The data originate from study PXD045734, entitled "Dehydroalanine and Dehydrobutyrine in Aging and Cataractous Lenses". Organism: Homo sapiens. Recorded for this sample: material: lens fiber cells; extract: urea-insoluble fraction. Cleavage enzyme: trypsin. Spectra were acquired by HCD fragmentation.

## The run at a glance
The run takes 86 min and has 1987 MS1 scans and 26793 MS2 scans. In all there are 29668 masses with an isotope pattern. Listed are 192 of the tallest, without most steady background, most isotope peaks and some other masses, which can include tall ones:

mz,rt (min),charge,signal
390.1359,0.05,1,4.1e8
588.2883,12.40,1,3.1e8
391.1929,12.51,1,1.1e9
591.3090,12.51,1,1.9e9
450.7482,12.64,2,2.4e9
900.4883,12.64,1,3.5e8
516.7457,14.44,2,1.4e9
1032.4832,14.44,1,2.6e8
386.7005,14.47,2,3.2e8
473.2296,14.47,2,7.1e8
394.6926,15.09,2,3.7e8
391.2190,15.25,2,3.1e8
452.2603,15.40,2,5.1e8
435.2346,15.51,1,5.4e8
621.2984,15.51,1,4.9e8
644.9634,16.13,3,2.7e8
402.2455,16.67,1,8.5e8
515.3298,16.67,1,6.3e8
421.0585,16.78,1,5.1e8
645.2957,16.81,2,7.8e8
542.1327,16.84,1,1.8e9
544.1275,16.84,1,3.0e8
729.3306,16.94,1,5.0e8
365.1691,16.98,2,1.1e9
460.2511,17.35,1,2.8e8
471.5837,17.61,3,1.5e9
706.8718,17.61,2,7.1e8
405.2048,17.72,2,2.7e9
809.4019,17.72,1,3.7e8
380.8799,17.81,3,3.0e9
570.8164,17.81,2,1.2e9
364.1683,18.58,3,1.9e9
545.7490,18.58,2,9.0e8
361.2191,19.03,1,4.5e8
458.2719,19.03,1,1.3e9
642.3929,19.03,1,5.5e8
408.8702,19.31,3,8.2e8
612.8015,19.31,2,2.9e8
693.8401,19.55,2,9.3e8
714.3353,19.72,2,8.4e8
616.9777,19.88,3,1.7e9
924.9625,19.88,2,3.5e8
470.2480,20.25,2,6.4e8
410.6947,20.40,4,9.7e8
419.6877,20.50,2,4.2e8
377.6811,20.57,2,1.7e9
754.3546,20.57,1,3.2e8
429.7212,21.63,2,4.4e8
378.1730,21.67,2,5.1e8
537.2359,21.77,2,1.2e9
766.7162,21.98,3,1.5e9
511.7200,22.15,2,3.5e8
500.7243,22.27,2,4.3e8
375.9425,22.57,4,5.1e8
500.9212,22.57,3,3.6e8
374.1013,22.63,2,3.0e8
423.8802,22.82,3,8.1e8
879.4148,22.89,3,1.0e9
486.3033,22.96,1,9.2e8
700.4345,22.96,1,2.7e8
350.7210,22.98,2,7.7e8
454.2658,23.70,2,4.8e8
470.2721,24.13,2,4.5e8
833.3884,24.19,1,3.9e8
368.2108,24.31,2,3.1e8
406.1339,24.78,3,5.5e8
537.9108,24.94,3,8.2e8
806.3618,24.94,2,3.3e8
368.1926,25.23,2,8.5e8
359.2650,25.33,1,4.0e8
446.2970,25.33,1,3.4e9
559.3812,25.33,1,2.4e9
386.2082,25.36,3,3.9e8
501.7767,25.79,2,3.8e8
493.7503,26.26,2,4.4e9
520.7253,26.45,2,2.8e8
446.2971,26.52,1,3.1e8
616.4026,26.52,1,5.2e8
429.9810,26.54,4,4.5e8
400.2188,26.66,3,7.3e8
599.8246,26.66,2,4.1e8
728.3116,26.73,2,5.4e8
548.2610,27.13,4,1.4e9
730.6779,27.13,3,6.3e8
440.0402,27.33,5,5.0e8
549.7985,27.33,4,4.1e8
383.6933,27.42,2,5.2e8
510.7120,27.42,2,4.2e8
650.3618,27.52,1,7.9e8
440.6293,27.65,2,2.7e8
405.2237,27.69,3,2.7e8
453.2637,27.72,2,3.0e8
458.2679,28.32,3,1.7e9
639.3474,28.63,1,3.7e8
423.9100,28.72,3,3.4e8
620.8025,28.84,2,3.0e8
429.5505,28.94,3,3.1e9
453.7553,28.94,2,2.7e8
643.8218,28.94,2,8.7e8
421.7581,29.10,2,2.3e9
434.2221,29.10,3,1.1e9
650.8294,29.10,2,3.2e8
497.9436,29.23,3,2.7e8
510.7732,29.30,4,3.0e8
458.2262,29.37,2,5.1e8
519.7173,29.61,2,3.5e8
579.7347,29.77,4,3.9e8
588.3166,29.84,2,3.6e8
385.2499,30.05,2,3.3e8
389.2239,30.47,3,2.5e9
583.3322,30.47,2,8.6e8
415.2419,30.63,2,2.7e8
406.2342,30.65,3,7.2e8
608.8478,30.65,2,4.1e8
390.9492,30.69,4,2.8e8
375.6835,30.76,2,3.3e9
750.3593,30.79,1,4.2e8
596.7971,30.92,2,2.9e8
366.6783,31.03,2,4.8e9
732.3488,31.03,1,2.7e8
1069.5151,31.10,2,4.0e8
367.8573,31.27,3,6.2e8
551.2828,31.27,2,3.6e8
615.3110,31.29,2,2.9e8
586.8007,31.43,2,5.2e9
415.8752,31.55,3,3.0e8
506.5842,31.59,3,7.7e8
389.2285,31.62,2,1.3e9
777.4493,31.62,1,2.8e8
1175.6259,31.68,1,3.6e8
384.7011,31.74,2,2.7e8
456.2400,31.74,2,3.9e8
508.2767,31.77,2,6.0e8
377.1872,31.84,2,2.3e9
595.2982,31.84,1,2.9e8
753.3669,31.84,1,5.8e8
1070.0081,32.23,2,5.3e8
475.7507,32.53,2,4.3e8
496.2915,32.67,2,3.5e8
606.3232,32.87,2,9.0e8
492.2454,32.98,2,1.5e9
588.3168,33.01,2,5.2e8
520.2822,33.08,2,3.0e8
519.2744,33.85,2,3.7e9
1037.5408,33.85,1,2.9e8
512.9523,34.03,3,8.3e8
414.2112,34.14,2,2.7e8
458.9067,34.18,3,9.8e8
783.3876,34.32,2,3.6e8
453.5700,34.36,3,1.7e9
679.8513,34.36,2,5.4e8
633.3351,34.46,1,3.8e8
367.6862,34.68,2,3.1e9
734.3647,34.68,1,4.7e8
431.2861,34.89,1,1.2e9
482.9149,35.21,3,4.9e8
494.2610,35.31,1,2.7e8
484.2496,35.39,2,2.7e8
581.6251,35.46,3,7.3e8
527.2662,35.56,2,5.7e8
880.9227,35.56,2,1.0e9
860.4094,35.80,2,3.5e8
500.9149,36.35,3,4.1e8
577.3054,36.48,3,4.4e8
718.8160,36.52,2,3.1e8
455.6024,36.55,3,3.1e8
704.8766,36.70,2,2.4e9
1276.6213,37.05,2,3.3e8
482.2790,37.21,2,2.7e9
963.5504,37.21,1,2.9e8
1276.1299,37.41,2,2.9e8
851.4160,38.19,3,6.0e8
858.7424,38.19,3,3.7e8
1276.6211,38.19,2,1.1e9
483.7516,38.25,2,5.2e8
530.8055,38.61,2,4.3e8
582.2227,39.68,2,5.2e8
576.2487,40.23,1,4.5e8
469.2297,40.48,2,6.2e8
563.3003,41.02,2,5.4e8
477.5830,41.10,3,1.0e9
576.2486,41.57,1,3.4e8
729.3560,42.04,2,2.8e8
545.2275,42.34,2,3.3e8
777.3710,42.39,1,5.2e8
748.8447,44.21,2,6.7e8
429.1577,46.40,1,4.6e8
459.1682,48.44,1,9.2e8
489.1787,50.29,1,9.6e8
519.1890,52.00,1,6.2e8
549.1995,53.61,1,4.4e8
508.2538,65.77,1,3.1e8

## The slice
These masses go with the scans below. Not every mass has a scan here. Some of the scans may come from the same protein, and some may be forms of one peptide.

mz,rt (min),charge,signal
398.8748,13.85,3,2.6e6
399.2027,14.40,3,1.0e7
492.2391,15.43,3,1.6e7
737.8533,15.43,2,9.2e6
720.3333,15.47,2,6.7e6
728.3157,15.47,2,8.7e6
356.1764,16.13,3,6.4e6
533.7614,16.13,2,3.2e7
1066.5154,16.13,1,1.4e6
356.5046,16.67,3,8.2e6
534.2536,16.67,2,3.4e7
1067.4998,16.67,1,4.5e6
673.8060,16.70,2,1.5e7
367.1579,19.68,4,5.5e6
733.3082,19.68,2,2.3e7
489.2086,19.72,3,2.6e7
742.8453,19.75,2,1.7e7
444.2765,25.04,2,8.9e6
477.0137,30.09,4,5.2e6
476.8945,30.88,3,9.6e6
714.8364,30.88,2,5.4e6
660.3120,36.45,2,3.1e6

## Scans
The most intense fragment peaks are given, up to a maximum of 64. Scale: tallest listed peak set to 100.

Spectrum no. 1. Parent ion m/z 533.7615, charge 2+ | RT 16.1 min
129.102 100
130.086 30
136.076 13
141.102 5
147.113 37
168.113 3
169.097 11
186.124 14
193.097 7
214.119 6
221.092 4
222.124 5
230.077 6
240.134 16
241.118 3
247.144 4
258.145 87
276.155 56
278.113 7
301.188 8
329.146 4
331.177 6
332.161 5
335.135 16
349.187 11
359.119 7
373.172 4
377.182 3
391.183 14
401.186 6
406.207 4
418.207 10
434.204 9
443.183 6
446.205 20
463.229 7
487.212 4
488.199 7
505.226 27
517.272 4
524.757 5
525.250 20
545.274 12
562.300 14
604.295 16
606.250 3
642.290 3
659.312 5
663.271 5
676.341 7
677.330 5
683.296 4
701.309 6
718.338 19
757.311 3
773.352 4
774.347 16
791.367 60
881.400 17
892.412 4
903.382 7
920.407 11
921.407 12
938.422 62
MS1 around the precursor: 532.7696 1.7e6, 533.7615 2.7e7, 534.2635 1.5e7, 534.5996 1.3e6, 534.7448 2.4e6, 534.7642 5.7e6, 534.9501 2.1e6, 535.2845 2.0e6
Best match: KGYNVNDEK (secure)
Interpreted peaks: 129.102 [y1-H2O], 130.086 [y1-NH3], 136.076 [immonium Y], 147.113 [y1], 168.113 [b2-H2O], 169.097 [b2-NH3], 186.124 [b2], 193.097 [internal-GY-CO], 214.119 [internal-NV], 221.092 [internal-GY], 230.077 [internal-ND], 258.145 [y2-H2O], 276.155 [y2], 278.113 [internal-YN], 329.146 [internal-VND], 331.177 [b3-H2O], 332.161 [b3-NH3], 335.135 [internal-GYN], 349.187 [b3], 359.119 [internal-NDE], 373.172 [y3-H2O], 377.182 [internal-YNV], 391.183 [y3], 434.204 [internal-GYNV], 446.205 [b4-NH3], 463.229 [b4], 487.212 [y4-H2O], 488.199 [y4-NH3], 505.226 [y4], 524.757 [parent-H2O++], 525.250 [parent-NH3++], 545.274 [b5-NH3], 562.300 [b5], 604.295 [y5], 659.312 [b6-NH3], 676.341 [b6], 701.309 [y6-NH3], 718.338 [y6], 773.352 [b7-H2O], 774.347 [b7-NH3], 791.367 [b7], 881.400 [y7], 892.412 [a8], 903.382 [b8-NH3], 920.407 [b8], 921.407 [b8 isotope], 938.422 [y8]

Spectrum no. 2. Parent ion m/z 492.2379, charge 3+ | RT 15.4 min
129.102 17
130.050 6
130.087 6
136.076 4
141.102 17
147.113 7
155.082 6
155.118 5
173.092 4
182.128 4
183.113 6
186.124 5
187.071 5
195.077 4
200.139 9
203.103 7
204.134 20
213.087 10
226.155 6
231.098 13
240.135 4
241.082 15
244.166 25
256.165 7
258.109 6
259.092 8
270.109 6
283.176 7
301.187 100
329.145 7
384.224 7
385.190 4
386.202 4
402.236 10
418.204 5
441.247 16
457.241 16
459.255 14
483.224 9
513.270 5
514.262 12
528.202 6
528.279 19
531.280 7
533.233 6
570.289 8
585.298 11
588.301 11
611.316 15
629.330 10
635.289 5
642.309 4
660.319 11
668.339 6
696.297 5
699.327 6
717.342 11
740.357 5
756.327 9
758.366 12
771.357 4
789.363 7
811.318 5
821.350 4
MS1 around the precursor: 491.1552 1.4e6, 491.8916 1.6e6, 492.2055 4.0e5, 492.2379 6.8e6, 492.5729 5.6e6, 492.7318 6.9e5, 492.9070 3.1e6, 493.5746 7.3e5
Best match: KAEGAATEEEGTPK[Carbamidomethyl] (uncertain)
Interpreted peaks: 155.082 [internal-AT-H2O], 173.092 [internal-AT], 182.128 [b2-H2O], 183.113 [b2-NH3], 186.124 [y1-H2O], 187.071 [internal-EG], 200.139 [b2], 203.103 [internal-TE-CO], 204.134 [y1], 213.087 [internal-TE-H2O], 231.098 [internal-TE], 241.082 [internal-EE-H2O], 258.109 [internal-AEG], 259.092 [internal-EE], 283.176 [y2-H2O], 301.187 [y2], 329.145 [internal-AEGA], 384.224 [y3-H2O], 386.202 [b4], 402.236 [y3], 441.247 [y4-H2O], 457.241 [b5], 459.255 [y4], 528.279 [b6], 570.289 [y5-H2O], 588.301 [y5], 611.316 [b7-H2O], 629.330 [b7], 699.327 [y6-H2O], 717.342 [y6], 740.357 [b8-H2O], 758.366 [b8]

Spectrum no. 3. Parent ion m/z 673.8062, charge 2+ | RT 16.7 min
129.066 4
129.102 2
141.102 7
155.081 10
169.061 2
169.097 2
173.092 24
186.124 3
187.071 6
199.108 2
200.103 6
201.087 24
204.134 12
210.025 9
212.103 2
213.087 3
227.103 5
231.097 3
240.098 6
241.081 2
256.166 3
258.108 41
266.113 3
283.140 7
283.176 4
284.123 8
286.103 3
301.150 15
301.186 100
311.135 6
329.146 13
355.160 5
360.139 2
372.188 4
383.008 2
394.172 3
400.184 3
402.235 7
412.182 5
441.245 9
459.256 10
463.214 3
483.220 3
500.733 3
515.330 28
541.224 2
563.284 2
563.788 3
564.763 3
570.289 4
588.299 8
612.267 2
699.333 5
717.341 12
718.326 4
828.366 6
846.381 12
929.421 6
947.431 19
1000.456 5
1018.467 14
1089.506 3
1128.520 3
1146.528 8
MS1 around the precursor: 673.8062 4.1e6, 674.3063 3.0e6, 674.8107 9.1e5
Best match: unknown

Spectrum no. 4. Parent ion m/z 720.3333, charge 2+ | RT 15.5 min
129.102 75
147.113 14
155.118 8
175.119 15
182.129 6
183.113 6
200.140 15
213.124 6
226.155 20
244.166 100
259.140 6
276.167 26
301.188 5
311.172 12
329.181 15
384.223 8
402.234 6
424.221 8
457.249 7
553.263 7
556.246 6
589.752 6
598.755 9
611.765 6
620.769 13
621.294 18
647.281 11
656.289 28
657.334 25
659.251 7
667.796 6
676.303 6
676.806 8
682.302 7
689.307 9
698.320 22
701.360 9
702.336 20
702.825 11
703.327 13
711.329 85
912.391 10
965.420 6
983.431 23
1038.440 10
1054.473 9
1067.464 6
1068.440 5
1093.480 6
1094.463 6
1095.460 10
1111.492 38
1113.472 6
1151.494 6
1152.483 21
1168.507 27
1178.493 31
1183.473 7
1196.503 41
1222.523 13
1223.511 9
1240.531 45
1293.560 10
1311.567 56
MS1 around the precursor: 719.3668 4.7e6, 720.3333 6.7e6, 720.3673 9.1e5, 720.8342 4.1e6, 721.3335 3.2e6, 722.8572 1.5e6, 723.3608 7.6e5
Best match: KAEGAATEEEGTPK and a sodium ion in place of a proton (+21.982 Da), position not fixed by the fragments (probable)
Interpreted peaks: 129.102 [y1-H2O], 147.113 [y1], 182.129 [b2-H2O], 183.113 [b2-NH3], 200.140 [b2], 226.155 [y2-H2O], 244.166 [y2], 301.188 [a3], 311.172 [b3-H2O], 329.181 [b3], 384.223 [y4-H2O], 402.234 [y4], 556.246 [y11++], 589.752 [b12-H2O++], 598.755 [b12++], 611.765 [y12-H2O++], 620.769 [y12++], 647.281 [b13++], 656.289 [y13++], 682.302 [y6], 711.329 [parent-H2O++], 912.391 [y8], 965.420 [y9-H2O], 983.431 [y9], 1038.440 [b10], 1054.473 [y10], 1067.464 [a11], 1093.480 [y11-H2O], 1094.463 [y11-NH3], 1095.460 [b11], 1111.492 [y11], 1168.507 [a12], 1178.493 [b12-H2O], 1196.503 [b12], 1222.523 [y12-H2O], 1223.511 [y12-NH3], 1240.531 [y12], 1293.560 [b13], 1311.567 [y13]

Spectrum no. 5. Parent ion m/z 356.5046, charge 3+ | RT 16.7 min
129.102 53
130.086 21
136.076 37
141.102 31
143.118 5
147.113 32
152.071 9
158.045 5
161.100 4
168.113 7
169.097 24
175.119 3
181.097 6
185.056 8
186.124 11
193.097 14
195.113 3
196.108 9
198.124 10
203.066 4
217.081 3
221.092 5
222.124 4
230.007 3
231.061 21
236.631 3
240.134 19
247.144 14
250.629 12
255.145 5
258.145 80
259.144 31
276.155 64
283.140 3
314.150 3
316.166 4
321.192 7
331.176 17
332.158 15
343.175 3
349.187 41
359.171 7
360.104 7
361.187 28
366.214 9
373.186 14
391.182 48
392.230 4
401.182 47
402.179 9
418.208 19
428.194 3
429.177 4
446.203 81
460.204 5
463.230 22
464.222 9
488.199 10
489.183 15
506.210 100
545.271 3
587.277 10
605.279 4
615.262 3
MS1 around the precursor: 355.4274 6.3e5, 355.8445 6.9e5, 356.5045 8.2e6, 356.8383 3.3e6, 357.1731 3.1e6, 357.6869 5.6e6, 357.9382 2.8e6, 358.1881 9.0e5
Relative to scan 1, this peptide measures about 0.98 Da heavier. Shared peaks include that scan's b2, b3, b4, y1, y2 and y3. Shifted by that mass: scan 1's y4 to 506.210, y5 to 605.279.
Best match: KGYNVN[Deamidated]DEK (secure)
Interpreted peaks: 129.102 [y1-H2O], 130.086 [y1-NH3], 136.076 [immonium Y], 147.113 [y1], 168.113 [b2-H2O], 169.097 [b2-NH3], 186.124 [b2], 193.097 [internal-GY-CO], 203.066 [internal-N[Deamidated]D-CO], 221.092 [internal-GY], 231.061 [internal-N[Deamidated]D], 258.145 [y2-H2O], 276.155 [y2], 321.192 [a3], 331.176 [b3-H2O], 332.158 [b3-NH3], 349.187 [b3], 360.104 [internal-N[Deamidated]DE], 391.182 [y3], 446.203 [b4-NH3], 463.230 [b4], 488.199 [y4-H2O], 489.183 [y4-NH3], 506.210 [y4], 545.271 [b5-NH3], 605.279 [y5]

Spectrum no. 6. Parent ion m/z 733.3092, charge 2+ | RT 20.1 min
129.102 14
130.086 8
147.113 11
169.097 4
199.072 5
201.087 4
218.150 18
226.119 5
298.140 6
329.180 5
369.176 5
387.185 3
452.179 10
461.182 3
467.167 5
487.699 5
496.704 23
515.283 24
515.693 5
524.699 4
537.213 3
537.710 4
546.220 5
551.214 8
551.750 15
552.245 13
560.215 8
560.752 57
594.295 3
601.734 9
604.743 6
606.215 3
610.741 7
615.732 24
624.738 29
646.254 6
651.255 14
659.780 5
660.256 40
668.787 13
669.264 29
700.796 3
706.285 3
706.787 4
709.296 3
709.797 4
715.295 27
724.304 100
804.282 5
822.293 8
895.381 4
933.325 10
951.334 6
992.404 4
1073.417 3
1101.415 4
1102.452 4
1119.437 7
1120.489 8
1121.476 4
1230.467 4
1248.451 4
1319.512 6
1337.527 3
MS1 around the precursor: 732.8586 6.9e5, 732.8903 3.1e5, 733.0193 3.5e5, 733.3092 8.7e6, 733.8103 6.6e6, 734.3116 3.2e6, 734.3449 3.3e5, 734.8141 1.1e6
Best match: no reliable match

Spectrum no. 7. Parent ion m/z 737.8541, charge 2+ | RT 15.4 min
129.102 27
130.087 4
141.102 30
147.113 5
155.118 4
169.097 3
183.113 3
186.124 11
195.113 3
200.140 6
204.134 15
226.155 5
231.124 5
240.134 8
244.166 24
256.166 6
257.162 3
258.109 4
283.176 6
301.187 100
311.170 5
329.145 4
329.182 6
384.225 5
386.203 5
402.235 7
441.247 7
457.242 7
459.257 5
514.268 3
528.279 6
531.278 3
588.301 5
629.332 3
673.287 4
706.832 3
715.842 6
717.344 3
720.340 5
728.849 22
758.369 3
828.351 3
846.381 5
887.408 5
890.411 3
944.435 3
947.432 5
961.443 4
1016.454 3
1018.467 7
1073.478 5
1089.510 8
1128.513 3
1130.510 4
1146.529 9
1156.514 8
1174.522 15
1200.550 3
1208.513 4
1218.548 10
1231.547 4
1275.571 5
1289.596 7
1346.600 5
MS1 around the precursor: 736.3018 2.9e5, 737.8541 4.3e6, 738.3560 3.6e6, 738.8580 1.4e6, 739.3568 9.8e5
Compared with scan 4, the neutral mass is about 35.04 Da heavier. Shared peaks include that scan's b2 and b3. Shifted by that mass: scan 4's b10 to 1073.478 (b11 here), y6 to 717.344, y8 to 947.432, y9 to 1018.467, y10 to 1089.510.
Best match: KAEGAATEEEGTPK[Carbamidomethyl] (favoured)
Interpreted peaks: 183.113 [b2-NH3], 186.124 [y1-H2O], 200.140 [b2], 204.134 [y1], 258.109 [internal-AEG], 283.176 [y2-H2O], 301.187 [y2], 311.170 [b3-H2O], 329.145 [internal-AEGA], 329.182 [b3], 384.225 [y3-H2O], 386.203 [b4], 402.235 [y3], 441.247 [y4-H2O], 457.242 [b5], 459.257 [y4], 528.279 [b6], 588.301 [y5], 629.332 [b7], 717.344 [y6], 728.849 [parent-H2O++], 758.369 [b8], 846.381 [y7], 887.408 [b9], 947.432 [y8], 1016.454 [b10], 1018.467 [y9], 1073.478 [b11], 1089.510 [y10], 1128.513 [y11-H2O], 1146.529 [y11], 1156.514 [b12-H2O], 1174.522 [b12], 1275.571 [y12], 1346.600 [y13]

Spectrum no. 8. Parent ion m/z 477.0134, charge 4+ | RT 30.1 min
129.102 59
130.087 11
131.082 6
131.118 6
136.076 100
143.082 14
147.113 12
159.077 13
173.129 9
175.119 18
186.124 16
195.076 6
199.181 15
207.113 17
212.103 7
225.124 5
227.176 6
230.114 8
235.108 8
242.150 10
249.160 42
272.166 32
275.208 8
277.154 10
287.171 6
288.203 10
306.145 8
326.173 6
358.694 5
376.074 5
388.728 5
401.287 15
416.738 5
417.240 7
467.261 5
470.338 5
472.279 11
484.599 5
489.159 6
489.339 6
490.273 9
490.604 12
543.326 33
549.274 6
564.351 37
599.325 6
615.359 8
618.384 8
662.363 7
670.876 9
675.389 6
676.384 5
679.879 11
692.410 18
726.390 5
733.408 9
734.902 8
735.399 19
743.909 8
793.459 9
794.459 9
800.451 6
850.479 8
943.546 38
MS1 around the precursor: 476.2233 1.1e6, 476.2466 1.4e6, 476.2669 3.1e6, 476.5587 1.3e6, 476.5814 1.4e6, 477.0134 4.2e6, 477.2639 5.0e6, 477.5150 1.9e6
Best match: AAYLQETGKPLDETLKK (secure)
Interpreted peaks: 129.102 [y1-H2O], 130.087 [y1-NH3], 136.076 [immonium Y], 143.082 [b2], 147.113 [y1], 275.208 [y2], 287.171 [internal-TGK], 306.145 [b3], 326.173 [internal-PLD], 358.694 [y6-NH3++], 472.279 [y8++], 489.339 [y4], 615.359 [y11++], 618.384 [y5], 670.876 [y12-H2O++], 679.879 [y12++], 733.408 [y6], 734.902 [y13-H2O++], 735.399 [y13-NH3++], 743.909 [y13++], 800.451 [y14++], 943.546 [y8]

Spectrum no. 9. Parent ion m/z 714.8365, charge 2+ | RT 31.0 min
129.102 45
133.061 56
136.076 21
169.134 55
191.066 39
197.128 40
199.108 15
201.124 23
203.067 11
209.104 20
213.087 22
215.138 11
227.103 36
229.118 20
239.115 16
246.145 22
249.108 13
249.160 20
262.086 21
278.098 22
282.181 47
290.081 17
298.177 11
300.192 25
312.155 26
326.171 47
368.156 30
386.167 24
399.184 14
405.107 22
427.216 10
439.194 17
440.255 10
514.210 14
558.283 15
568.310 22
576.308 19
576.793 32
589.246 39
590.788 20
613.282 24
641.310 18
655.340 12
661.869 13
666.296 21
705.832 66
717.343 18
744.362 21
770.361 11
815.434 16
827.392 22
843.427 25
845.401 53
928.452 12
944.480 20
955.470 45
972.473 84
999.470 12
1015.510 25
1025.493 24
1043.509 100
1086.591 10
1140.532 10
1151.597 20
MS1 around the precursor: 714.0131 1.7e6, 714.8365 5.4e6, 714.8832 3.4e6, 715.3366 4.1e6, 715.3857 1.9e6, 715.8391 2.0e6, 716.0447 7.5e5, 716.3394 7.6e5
Best match: RLC[Carbamidomethyl]QWVEAHTE (secure)
Interpreted peaks: 249.108 [y2], 368.156 [y3-H2O], 386.167 [y3], 439.194 [y4-H2O], 558.283 [b4], 590.788 [b9++], 641.310 [b10++], 705.832 [parent-H2O++], 744.362 [b5], 815.434 [a6], 843.427 [b6], 944.480 [a7], 972.473 [b7], 1015.510 [a8], 1025.493 [b8-H2O], 1043.509 [b8]

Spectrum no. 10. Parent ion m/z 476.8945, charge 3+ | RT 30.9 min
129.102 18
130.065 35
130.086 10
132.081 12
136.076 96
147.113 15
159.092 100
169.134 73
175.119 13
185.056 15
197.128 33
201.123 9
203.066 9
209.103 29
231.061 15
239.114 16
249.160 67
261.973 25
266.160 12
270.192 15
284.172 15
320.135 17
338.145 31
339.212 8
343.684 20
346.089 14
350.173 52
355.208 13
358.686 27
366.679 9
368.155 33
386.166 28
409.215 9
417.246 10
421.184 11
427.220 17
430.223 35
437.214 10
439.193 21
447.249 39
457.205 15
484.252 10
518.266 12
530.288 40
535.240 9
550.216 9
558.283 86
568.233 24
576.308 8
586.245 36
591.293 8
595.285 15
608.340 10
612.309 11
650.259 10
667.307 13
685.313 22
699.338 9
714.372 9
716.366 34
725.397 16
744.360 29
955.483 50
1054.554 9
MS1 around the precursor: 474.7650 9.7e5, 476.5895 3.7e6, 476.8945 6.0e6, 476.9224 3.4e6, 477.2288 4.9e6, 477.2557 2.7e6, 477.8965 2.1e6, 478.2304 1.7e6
Same neutral mass as scan 9, at another charge and at about the same time. Recurring here: scan 9's b4, b5 and y3.
Best match: RLC[Carbamidomethyl]QWVEAHTE (secure)
Interpreted peaks: 159.092 [immonium W], 270.192 [b2], 320.135 [internal-EAH-H2O], 338.145 [internal-EAH], 368.155 [y3-H2O], 386.166 [y3], 430.223 [b3], 437.214 [internal-VEAH], 439.193 [y4-H2O], 457.205 [y4], 530.288 [a4], 558.283 [b4], 568.233 [y5-H2O], 586.245 [y5], 667.307 [y6-H2O], 685.313 [y6], 716.366 [a5], 744.360 [b5]

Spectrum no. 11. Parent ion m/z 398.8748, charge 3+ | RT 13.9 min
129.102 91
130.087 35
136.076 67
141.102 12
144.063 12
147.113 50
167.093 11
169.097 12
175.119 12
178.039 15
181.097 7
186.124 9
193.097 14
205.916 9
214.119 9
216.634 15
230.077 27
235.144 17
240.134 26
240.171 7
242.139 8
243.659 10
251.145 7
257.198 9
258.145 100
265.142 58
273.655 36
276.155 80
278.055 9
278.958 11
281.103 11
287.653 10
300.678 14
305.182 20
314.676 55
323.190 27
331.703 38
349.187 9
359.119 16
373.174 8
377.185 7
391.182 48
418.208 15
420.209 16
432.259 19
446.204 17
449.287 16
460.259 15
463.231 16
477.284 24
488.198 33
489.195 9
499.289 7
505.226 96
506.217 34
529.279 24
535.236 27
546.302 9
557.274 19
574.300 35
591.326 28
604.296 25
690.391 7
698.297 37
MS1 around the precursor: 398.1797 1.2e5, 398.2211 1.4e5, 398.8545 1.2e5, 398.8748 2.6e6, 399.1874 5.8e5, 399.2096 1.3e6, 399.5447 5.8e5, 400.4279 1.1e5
Compared with scan 1, this peptide measures about 128.09 Da heavier. Recurring here: that scan's y1, y2, y3, y4 and y5. Shifted by that mass: that scan's b3 to 477.284 (b4 here), b4 to 591.326 (b5 here), b5 to 690.391 (b6 here).
Best match: KKGYNVNDEK (secure)
Interpreted peaks: 129.102 [b2++], 130.087 [y1-NH3], 136.076 [immonium Y], 147.113 [y1], 186.124 [internal-KG], 214.119 [internal-NV], 230.077 [internal-ND], 240.171 [b2-NH3], 257.198 [b2], 258.145 [y2-H2O], 276.155 [y2], 287.653 [b5-NH3++], 349.187 [internal-KGY], 359.119 [internal-NDE], 373.174 [y3-H2O], 377.185 [internal-YNV], 391.182 [y3], 449.287 [a4], 460.259 [b4-NH3], 463.231 [internal-KGYN], 477.284 [b4], 488.198 [y4-NH3], 505.226 [y4], 574.300 [b5-NH3], 591.326 [b5], 604.296 [y5], 690.391 [b6]

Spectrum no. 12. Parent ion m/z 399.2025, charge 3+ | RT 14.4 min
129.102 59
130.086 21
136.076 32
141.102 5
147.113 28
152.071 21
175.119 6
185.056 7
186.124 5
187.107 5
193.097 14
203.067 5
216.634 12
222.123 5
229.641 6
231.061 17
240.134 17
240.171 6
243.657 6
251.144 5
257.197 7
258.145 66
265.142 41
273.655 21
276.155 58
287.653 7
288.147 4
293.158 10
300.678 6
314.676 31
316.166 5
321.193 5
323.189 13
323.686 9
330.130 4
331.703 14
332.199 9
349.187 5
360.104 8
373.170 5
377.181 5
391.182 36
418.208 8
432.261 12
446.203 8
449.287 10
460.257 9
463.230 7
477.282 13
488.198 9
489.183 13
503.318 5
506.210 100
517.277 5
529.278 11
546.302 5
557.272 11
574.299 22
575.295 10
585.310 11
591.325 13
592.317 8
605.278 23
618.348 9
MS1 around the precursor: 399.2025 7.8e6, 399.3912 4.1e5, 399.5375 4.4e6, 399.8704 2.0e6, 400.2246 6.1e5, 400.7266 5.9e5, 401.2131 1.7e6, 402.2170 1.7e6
Compared with scan 11, the neutral mass is about 0.98 Da heavier. Recurring here: scan 11's b2, b2++, b4, b5, y1, y2 and y3. Moved by the same mass: that scan's y4 to 506.210, y5 to 605.278.
Best match: KKGYNVN[Deamidated]DEK (secure)
Interpreted peaks: 129.102 [b2++], 130.086 [y1-NH3], 136.076 [immonium Y], 147.113 [y1], 186.124 [internal-KG], 203.067 [internal-N[Deamidated]D-CO], 231.061 [internal-N[Deamidated]D], 240.171 [b2-NH3], 257.197 [b2], 258.145 [y2-H2O], 276.155 [y2], 287.653 [b5-NH3++], 330.130 [internal-VN[Deamidated]D], 349.187 [internal-KGY], 360.104 [internal-N[Deamidated]DE], 373.170 [y3-H2O], 377.181 [internal-YNV], 391.182 [y3], 449.287 [a4], 460.257 [b4-NH3], 463.230 [internal-KGYN], 477.282 [b4], 488.198 [y4-H2O], 489.183 [y4-NH3], 506.210 [y4], 574.299 [b5-NH3], 591.325 [b5], 605.278 [y5]

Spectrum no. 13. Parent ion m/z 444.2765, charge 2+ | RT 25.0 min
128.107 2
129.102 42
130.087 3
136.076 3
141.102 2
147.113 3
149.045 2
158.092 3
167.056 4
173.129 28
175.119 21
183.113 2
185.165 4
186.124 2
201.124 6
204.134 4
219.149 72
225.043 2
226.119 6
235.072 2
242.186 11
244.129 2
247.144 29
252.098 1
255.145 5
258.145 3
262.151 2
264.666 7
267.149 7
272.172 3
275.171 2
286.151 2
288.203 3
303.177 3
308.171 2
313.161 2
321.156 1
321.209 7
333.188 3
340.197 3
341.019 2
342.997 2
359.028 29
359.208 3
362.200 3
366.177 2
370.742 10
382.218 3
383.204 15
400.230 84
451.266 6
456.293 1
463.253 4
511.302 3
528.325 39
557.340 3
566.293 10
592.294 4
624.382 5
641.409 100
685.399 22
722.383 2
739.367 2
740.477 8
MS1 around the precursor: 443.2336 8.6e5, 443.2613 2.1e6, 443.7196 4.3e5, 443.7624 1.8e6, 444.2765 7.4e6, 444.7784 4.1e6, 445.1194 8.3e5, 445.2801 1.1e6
Best match: FVLKPQR (secure)
Interpreted peaks: 158.092 [y1-NH3], 175.119 [y1], 219.149 [a2], 226.119 [internal-PQ], 242.186 [internal-LK], 247.144 [b2], 264.666 [y4++], 286.151 [y2-NH3], 303.177 [y2], 321.209 [y5++], 370.742 [y6++], 382.218 [y3-H2O], 383.204 [y3-NH3], 400.230 [y3], 511.302 [y4-NH3], 528.325 [y4], 624.382 [y5-NH3], 641.409 [y5], 740.477 [y6]

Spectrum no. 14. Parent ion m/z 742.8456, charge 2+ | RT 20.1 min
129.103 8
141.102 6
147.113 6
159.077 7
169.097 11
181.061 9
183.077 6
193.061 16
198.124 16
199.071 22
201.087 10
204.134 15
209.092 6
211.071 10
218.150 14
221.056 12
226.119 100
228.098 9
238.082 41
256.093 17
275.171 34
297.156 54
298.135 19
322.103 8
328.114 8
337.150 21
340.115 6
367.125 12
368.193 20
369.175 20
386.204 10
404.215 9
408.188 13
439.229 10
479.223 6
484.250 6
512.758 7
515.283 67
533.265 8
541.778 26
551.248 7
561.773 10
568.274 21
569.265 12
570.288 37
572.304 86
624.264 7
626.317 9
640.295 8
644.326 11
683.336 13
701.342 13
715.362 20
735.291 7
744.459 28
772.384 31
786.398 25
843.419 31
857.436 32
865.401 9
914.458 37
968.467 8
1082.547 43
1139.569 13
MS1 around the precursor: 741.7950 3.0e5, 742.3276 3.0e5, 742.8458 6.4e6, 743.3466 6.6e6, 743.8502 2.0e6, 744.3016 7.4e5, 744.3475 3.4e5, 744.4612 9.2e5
Best match: ESEPQAAAEPAE[Carbamidomethyl]AK (favoured)
Interpreted peaks: 129.103 [y1-H2O], 147.113 [y1], 199.071 [b2-H2O], 218.150 [y2], 297.156 [internal-PQA], 328.114 [b3-H2O], 368.193 [internal-PQAA], 369.175 [internal-AAEP], 386.204 [y3-H2O], 404.215 [y3], 439.229 [internal-PQAAA], 512.758 [y10-H2O++], 561.773 [y11-NH3++], 568.274 [internal-PQAAAE], 570.288 [y11++], 572.304 [y5], 624.264 [b6-H2O], 683.336 [y6-H2O], 701.342 [y6], 772.384 [y7], 843.419 [y8], 914.458 [y9], 1139.569 [y11]

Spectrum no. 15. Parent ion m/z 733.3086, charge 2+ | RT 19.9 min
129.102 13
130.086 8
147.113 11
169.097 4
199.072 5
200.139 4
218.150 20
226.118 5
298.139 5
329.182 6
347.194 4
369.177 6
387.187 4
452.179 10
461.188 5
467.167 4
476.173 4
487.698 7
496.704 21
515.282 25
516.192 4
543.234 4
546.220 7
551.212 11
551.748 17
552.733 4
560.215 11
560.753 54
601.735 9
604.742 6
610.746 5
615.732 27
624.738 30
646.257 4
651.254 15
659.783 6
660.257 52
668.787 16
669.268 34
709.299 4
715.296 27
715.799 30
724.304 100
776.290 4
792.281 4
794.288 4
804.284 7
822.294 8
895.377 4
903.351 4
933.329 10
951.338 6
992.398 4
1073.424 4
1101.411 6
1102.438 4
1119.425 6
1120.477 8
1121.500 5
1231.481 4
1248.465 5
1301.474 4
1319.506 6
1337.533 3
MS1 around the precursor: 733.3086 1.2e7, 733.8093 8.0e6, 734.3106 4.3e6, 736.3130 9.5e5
Best match: ESEPQAAAEPAEAK with a calcium ion in place of two protons (+37.947 Da); the site is not settled (probable)
Interpreted peaks: 129.102 [y1-H2O], 130.086 [y1-NH3], 147.113 [y1], 169.097 [internal-PA], 199.072 [b2-H2O], 200.139 [y2-H2O], 218.150 [y2], 226.118 [internal-PQ], 298.139 [internal-PAE], 329.182 [y3-H2O], 347.194 [y3], 369.177 [internal-PAEA], 515.282 [y5], 551.748 [y11-H2O++], 560.753 [y11++], 659.783 [y13-H2O++], 668.787 [y13++], 724.304 [parent-H2O++], 895.377 [y9], 933.329 [b9-H2O], 951.338 [b9], 1101.411 [b11-H2O], 1119.425 [b11], 1248.465 [b12], 1319.506 [b13]

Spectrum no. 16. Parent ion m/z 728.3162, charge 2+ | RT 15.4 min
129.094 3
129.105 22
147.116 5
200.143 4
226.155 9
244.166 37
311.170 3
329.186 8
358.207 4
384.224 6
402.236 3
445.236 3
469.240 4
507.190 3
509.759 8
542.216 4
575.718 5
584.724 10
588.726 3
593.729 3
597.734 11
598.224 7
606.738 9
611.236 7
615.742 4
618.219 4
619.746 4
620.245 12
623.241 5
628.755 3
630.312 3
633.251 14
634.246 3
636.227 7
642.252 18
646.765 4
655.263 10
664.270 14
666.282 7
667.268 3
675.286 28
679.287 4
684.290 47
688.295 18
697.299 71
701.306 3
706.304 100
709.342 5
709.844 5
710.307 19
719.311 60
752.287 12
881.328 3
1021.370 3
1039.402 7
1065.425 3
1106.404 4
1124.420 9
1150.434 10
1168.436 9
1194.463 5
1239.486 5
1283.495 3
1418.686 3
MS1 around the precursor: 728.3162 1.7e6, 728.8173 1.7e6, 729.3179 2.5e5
Best match: KAEGAATEEEGTPK + a calcium ion in place of two protons (+37.947 Da) (site open) (uncertain)
Interpreted peaks: 200.143 [b2], 226.155 [y2-H2O], 244.166 [y2], 311.170 [b3-H2O], 329.186 [b3], 384.224 [y4-H2O], 402.236 [y4], 597.734 [b12-H2O++], 598.224 [b12-NH3++], 606.738 [b12++], 619.746 [y12-H2O++], 620.245 [y12-NH3++], 628.755 [y12++], 655.263 [b13++], 664.270 [y13++], 719.311 [parent-H2O++], 1194.463 [b12-H2O], 1239.486 [y12-NH3]

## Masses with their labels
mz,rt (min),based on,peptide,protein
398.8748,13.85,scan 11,KKGYNVNDEK,BASP1
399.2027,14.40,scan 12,KKGYNVN[Deamidated]DEK,BASP1
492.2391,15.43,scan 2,KAEGAATEEEGTPK[Carbamidomethyl] (uncertain),"BASP1, if the peptide is right"
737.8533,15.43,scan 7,KAEGAATEEEGTPK[Carbamidomethyl] (uncertain),"BASP1, if the peptide is right"
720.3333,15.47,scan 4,"KAEGAATEEEGTPK and a sodium ion in place of a proton (+21.982 Da), position not fixed by the fragments",BASP1
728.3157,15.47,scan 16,KAEGAATEEEGTPK with a calcium ion in place of two protons (+37.947 Da) (unlocalised) (only a guess),"BASP1, if the peptide is right"
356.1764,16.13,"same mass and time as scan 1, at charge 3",KGYNVNDEK,BASP1
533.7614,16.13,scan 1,KGYNVNDEK,BASP1
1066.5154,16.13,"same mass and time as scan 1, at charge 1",KGYNVNDEK,BASP1
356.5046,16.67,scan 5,KGYNVN[Deamidated]DEK,BASP1
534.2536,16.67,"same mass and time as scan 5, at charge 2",KGYNVN[Deamidated]DEK,BASP1
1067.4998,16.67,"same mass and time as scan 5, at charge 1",KGYNVN[Deamidated]DEK,BASP1
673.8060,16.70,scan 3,unassigned,-
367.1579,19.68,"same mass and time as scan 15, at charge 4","ESEPQAAAEPAEAK plus a calcium ion in place of two protons (+37.947 Da), site not determined",BASP1
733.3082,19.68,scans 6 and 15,"ESEPQAAAEPAEAK, carrying a calcium ion in place of two protons (+37.947 Da) at an undetermined site",BASP1
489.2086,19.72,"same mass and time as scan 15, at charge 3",ESEPQAAAEPAEAK with a calcium ion in place of two protons (+37.947 Da); the site is not settled,BASP1
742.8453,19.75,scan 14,ESEPQAAAEPAE[Carbamidomethyl]AK (uncertain),"BASP1, if the peptide is right"
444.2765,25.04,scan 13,FVLKPQR,GSS
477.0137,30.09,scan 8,AAYLQETGKPLDETLKK,ANXA1
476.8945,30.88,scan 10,RLC[Carbamidomethyl]QWVEAHTE,PIP5KL1
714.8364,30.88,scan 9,RLC[Carbamidomethyl]QWVEAHTE,PIP5KL1
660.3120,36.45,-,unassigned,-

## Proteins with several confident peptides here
- Scans 1, 4, 5, 11, 12 and 15: 4 peptides of Brain acid soluble protein 1 (BASP1, P80723). These scans cover residues 9-18 and 25-52 of its 227 residues. Scans 2, 7, 14 and 16 may belong here too.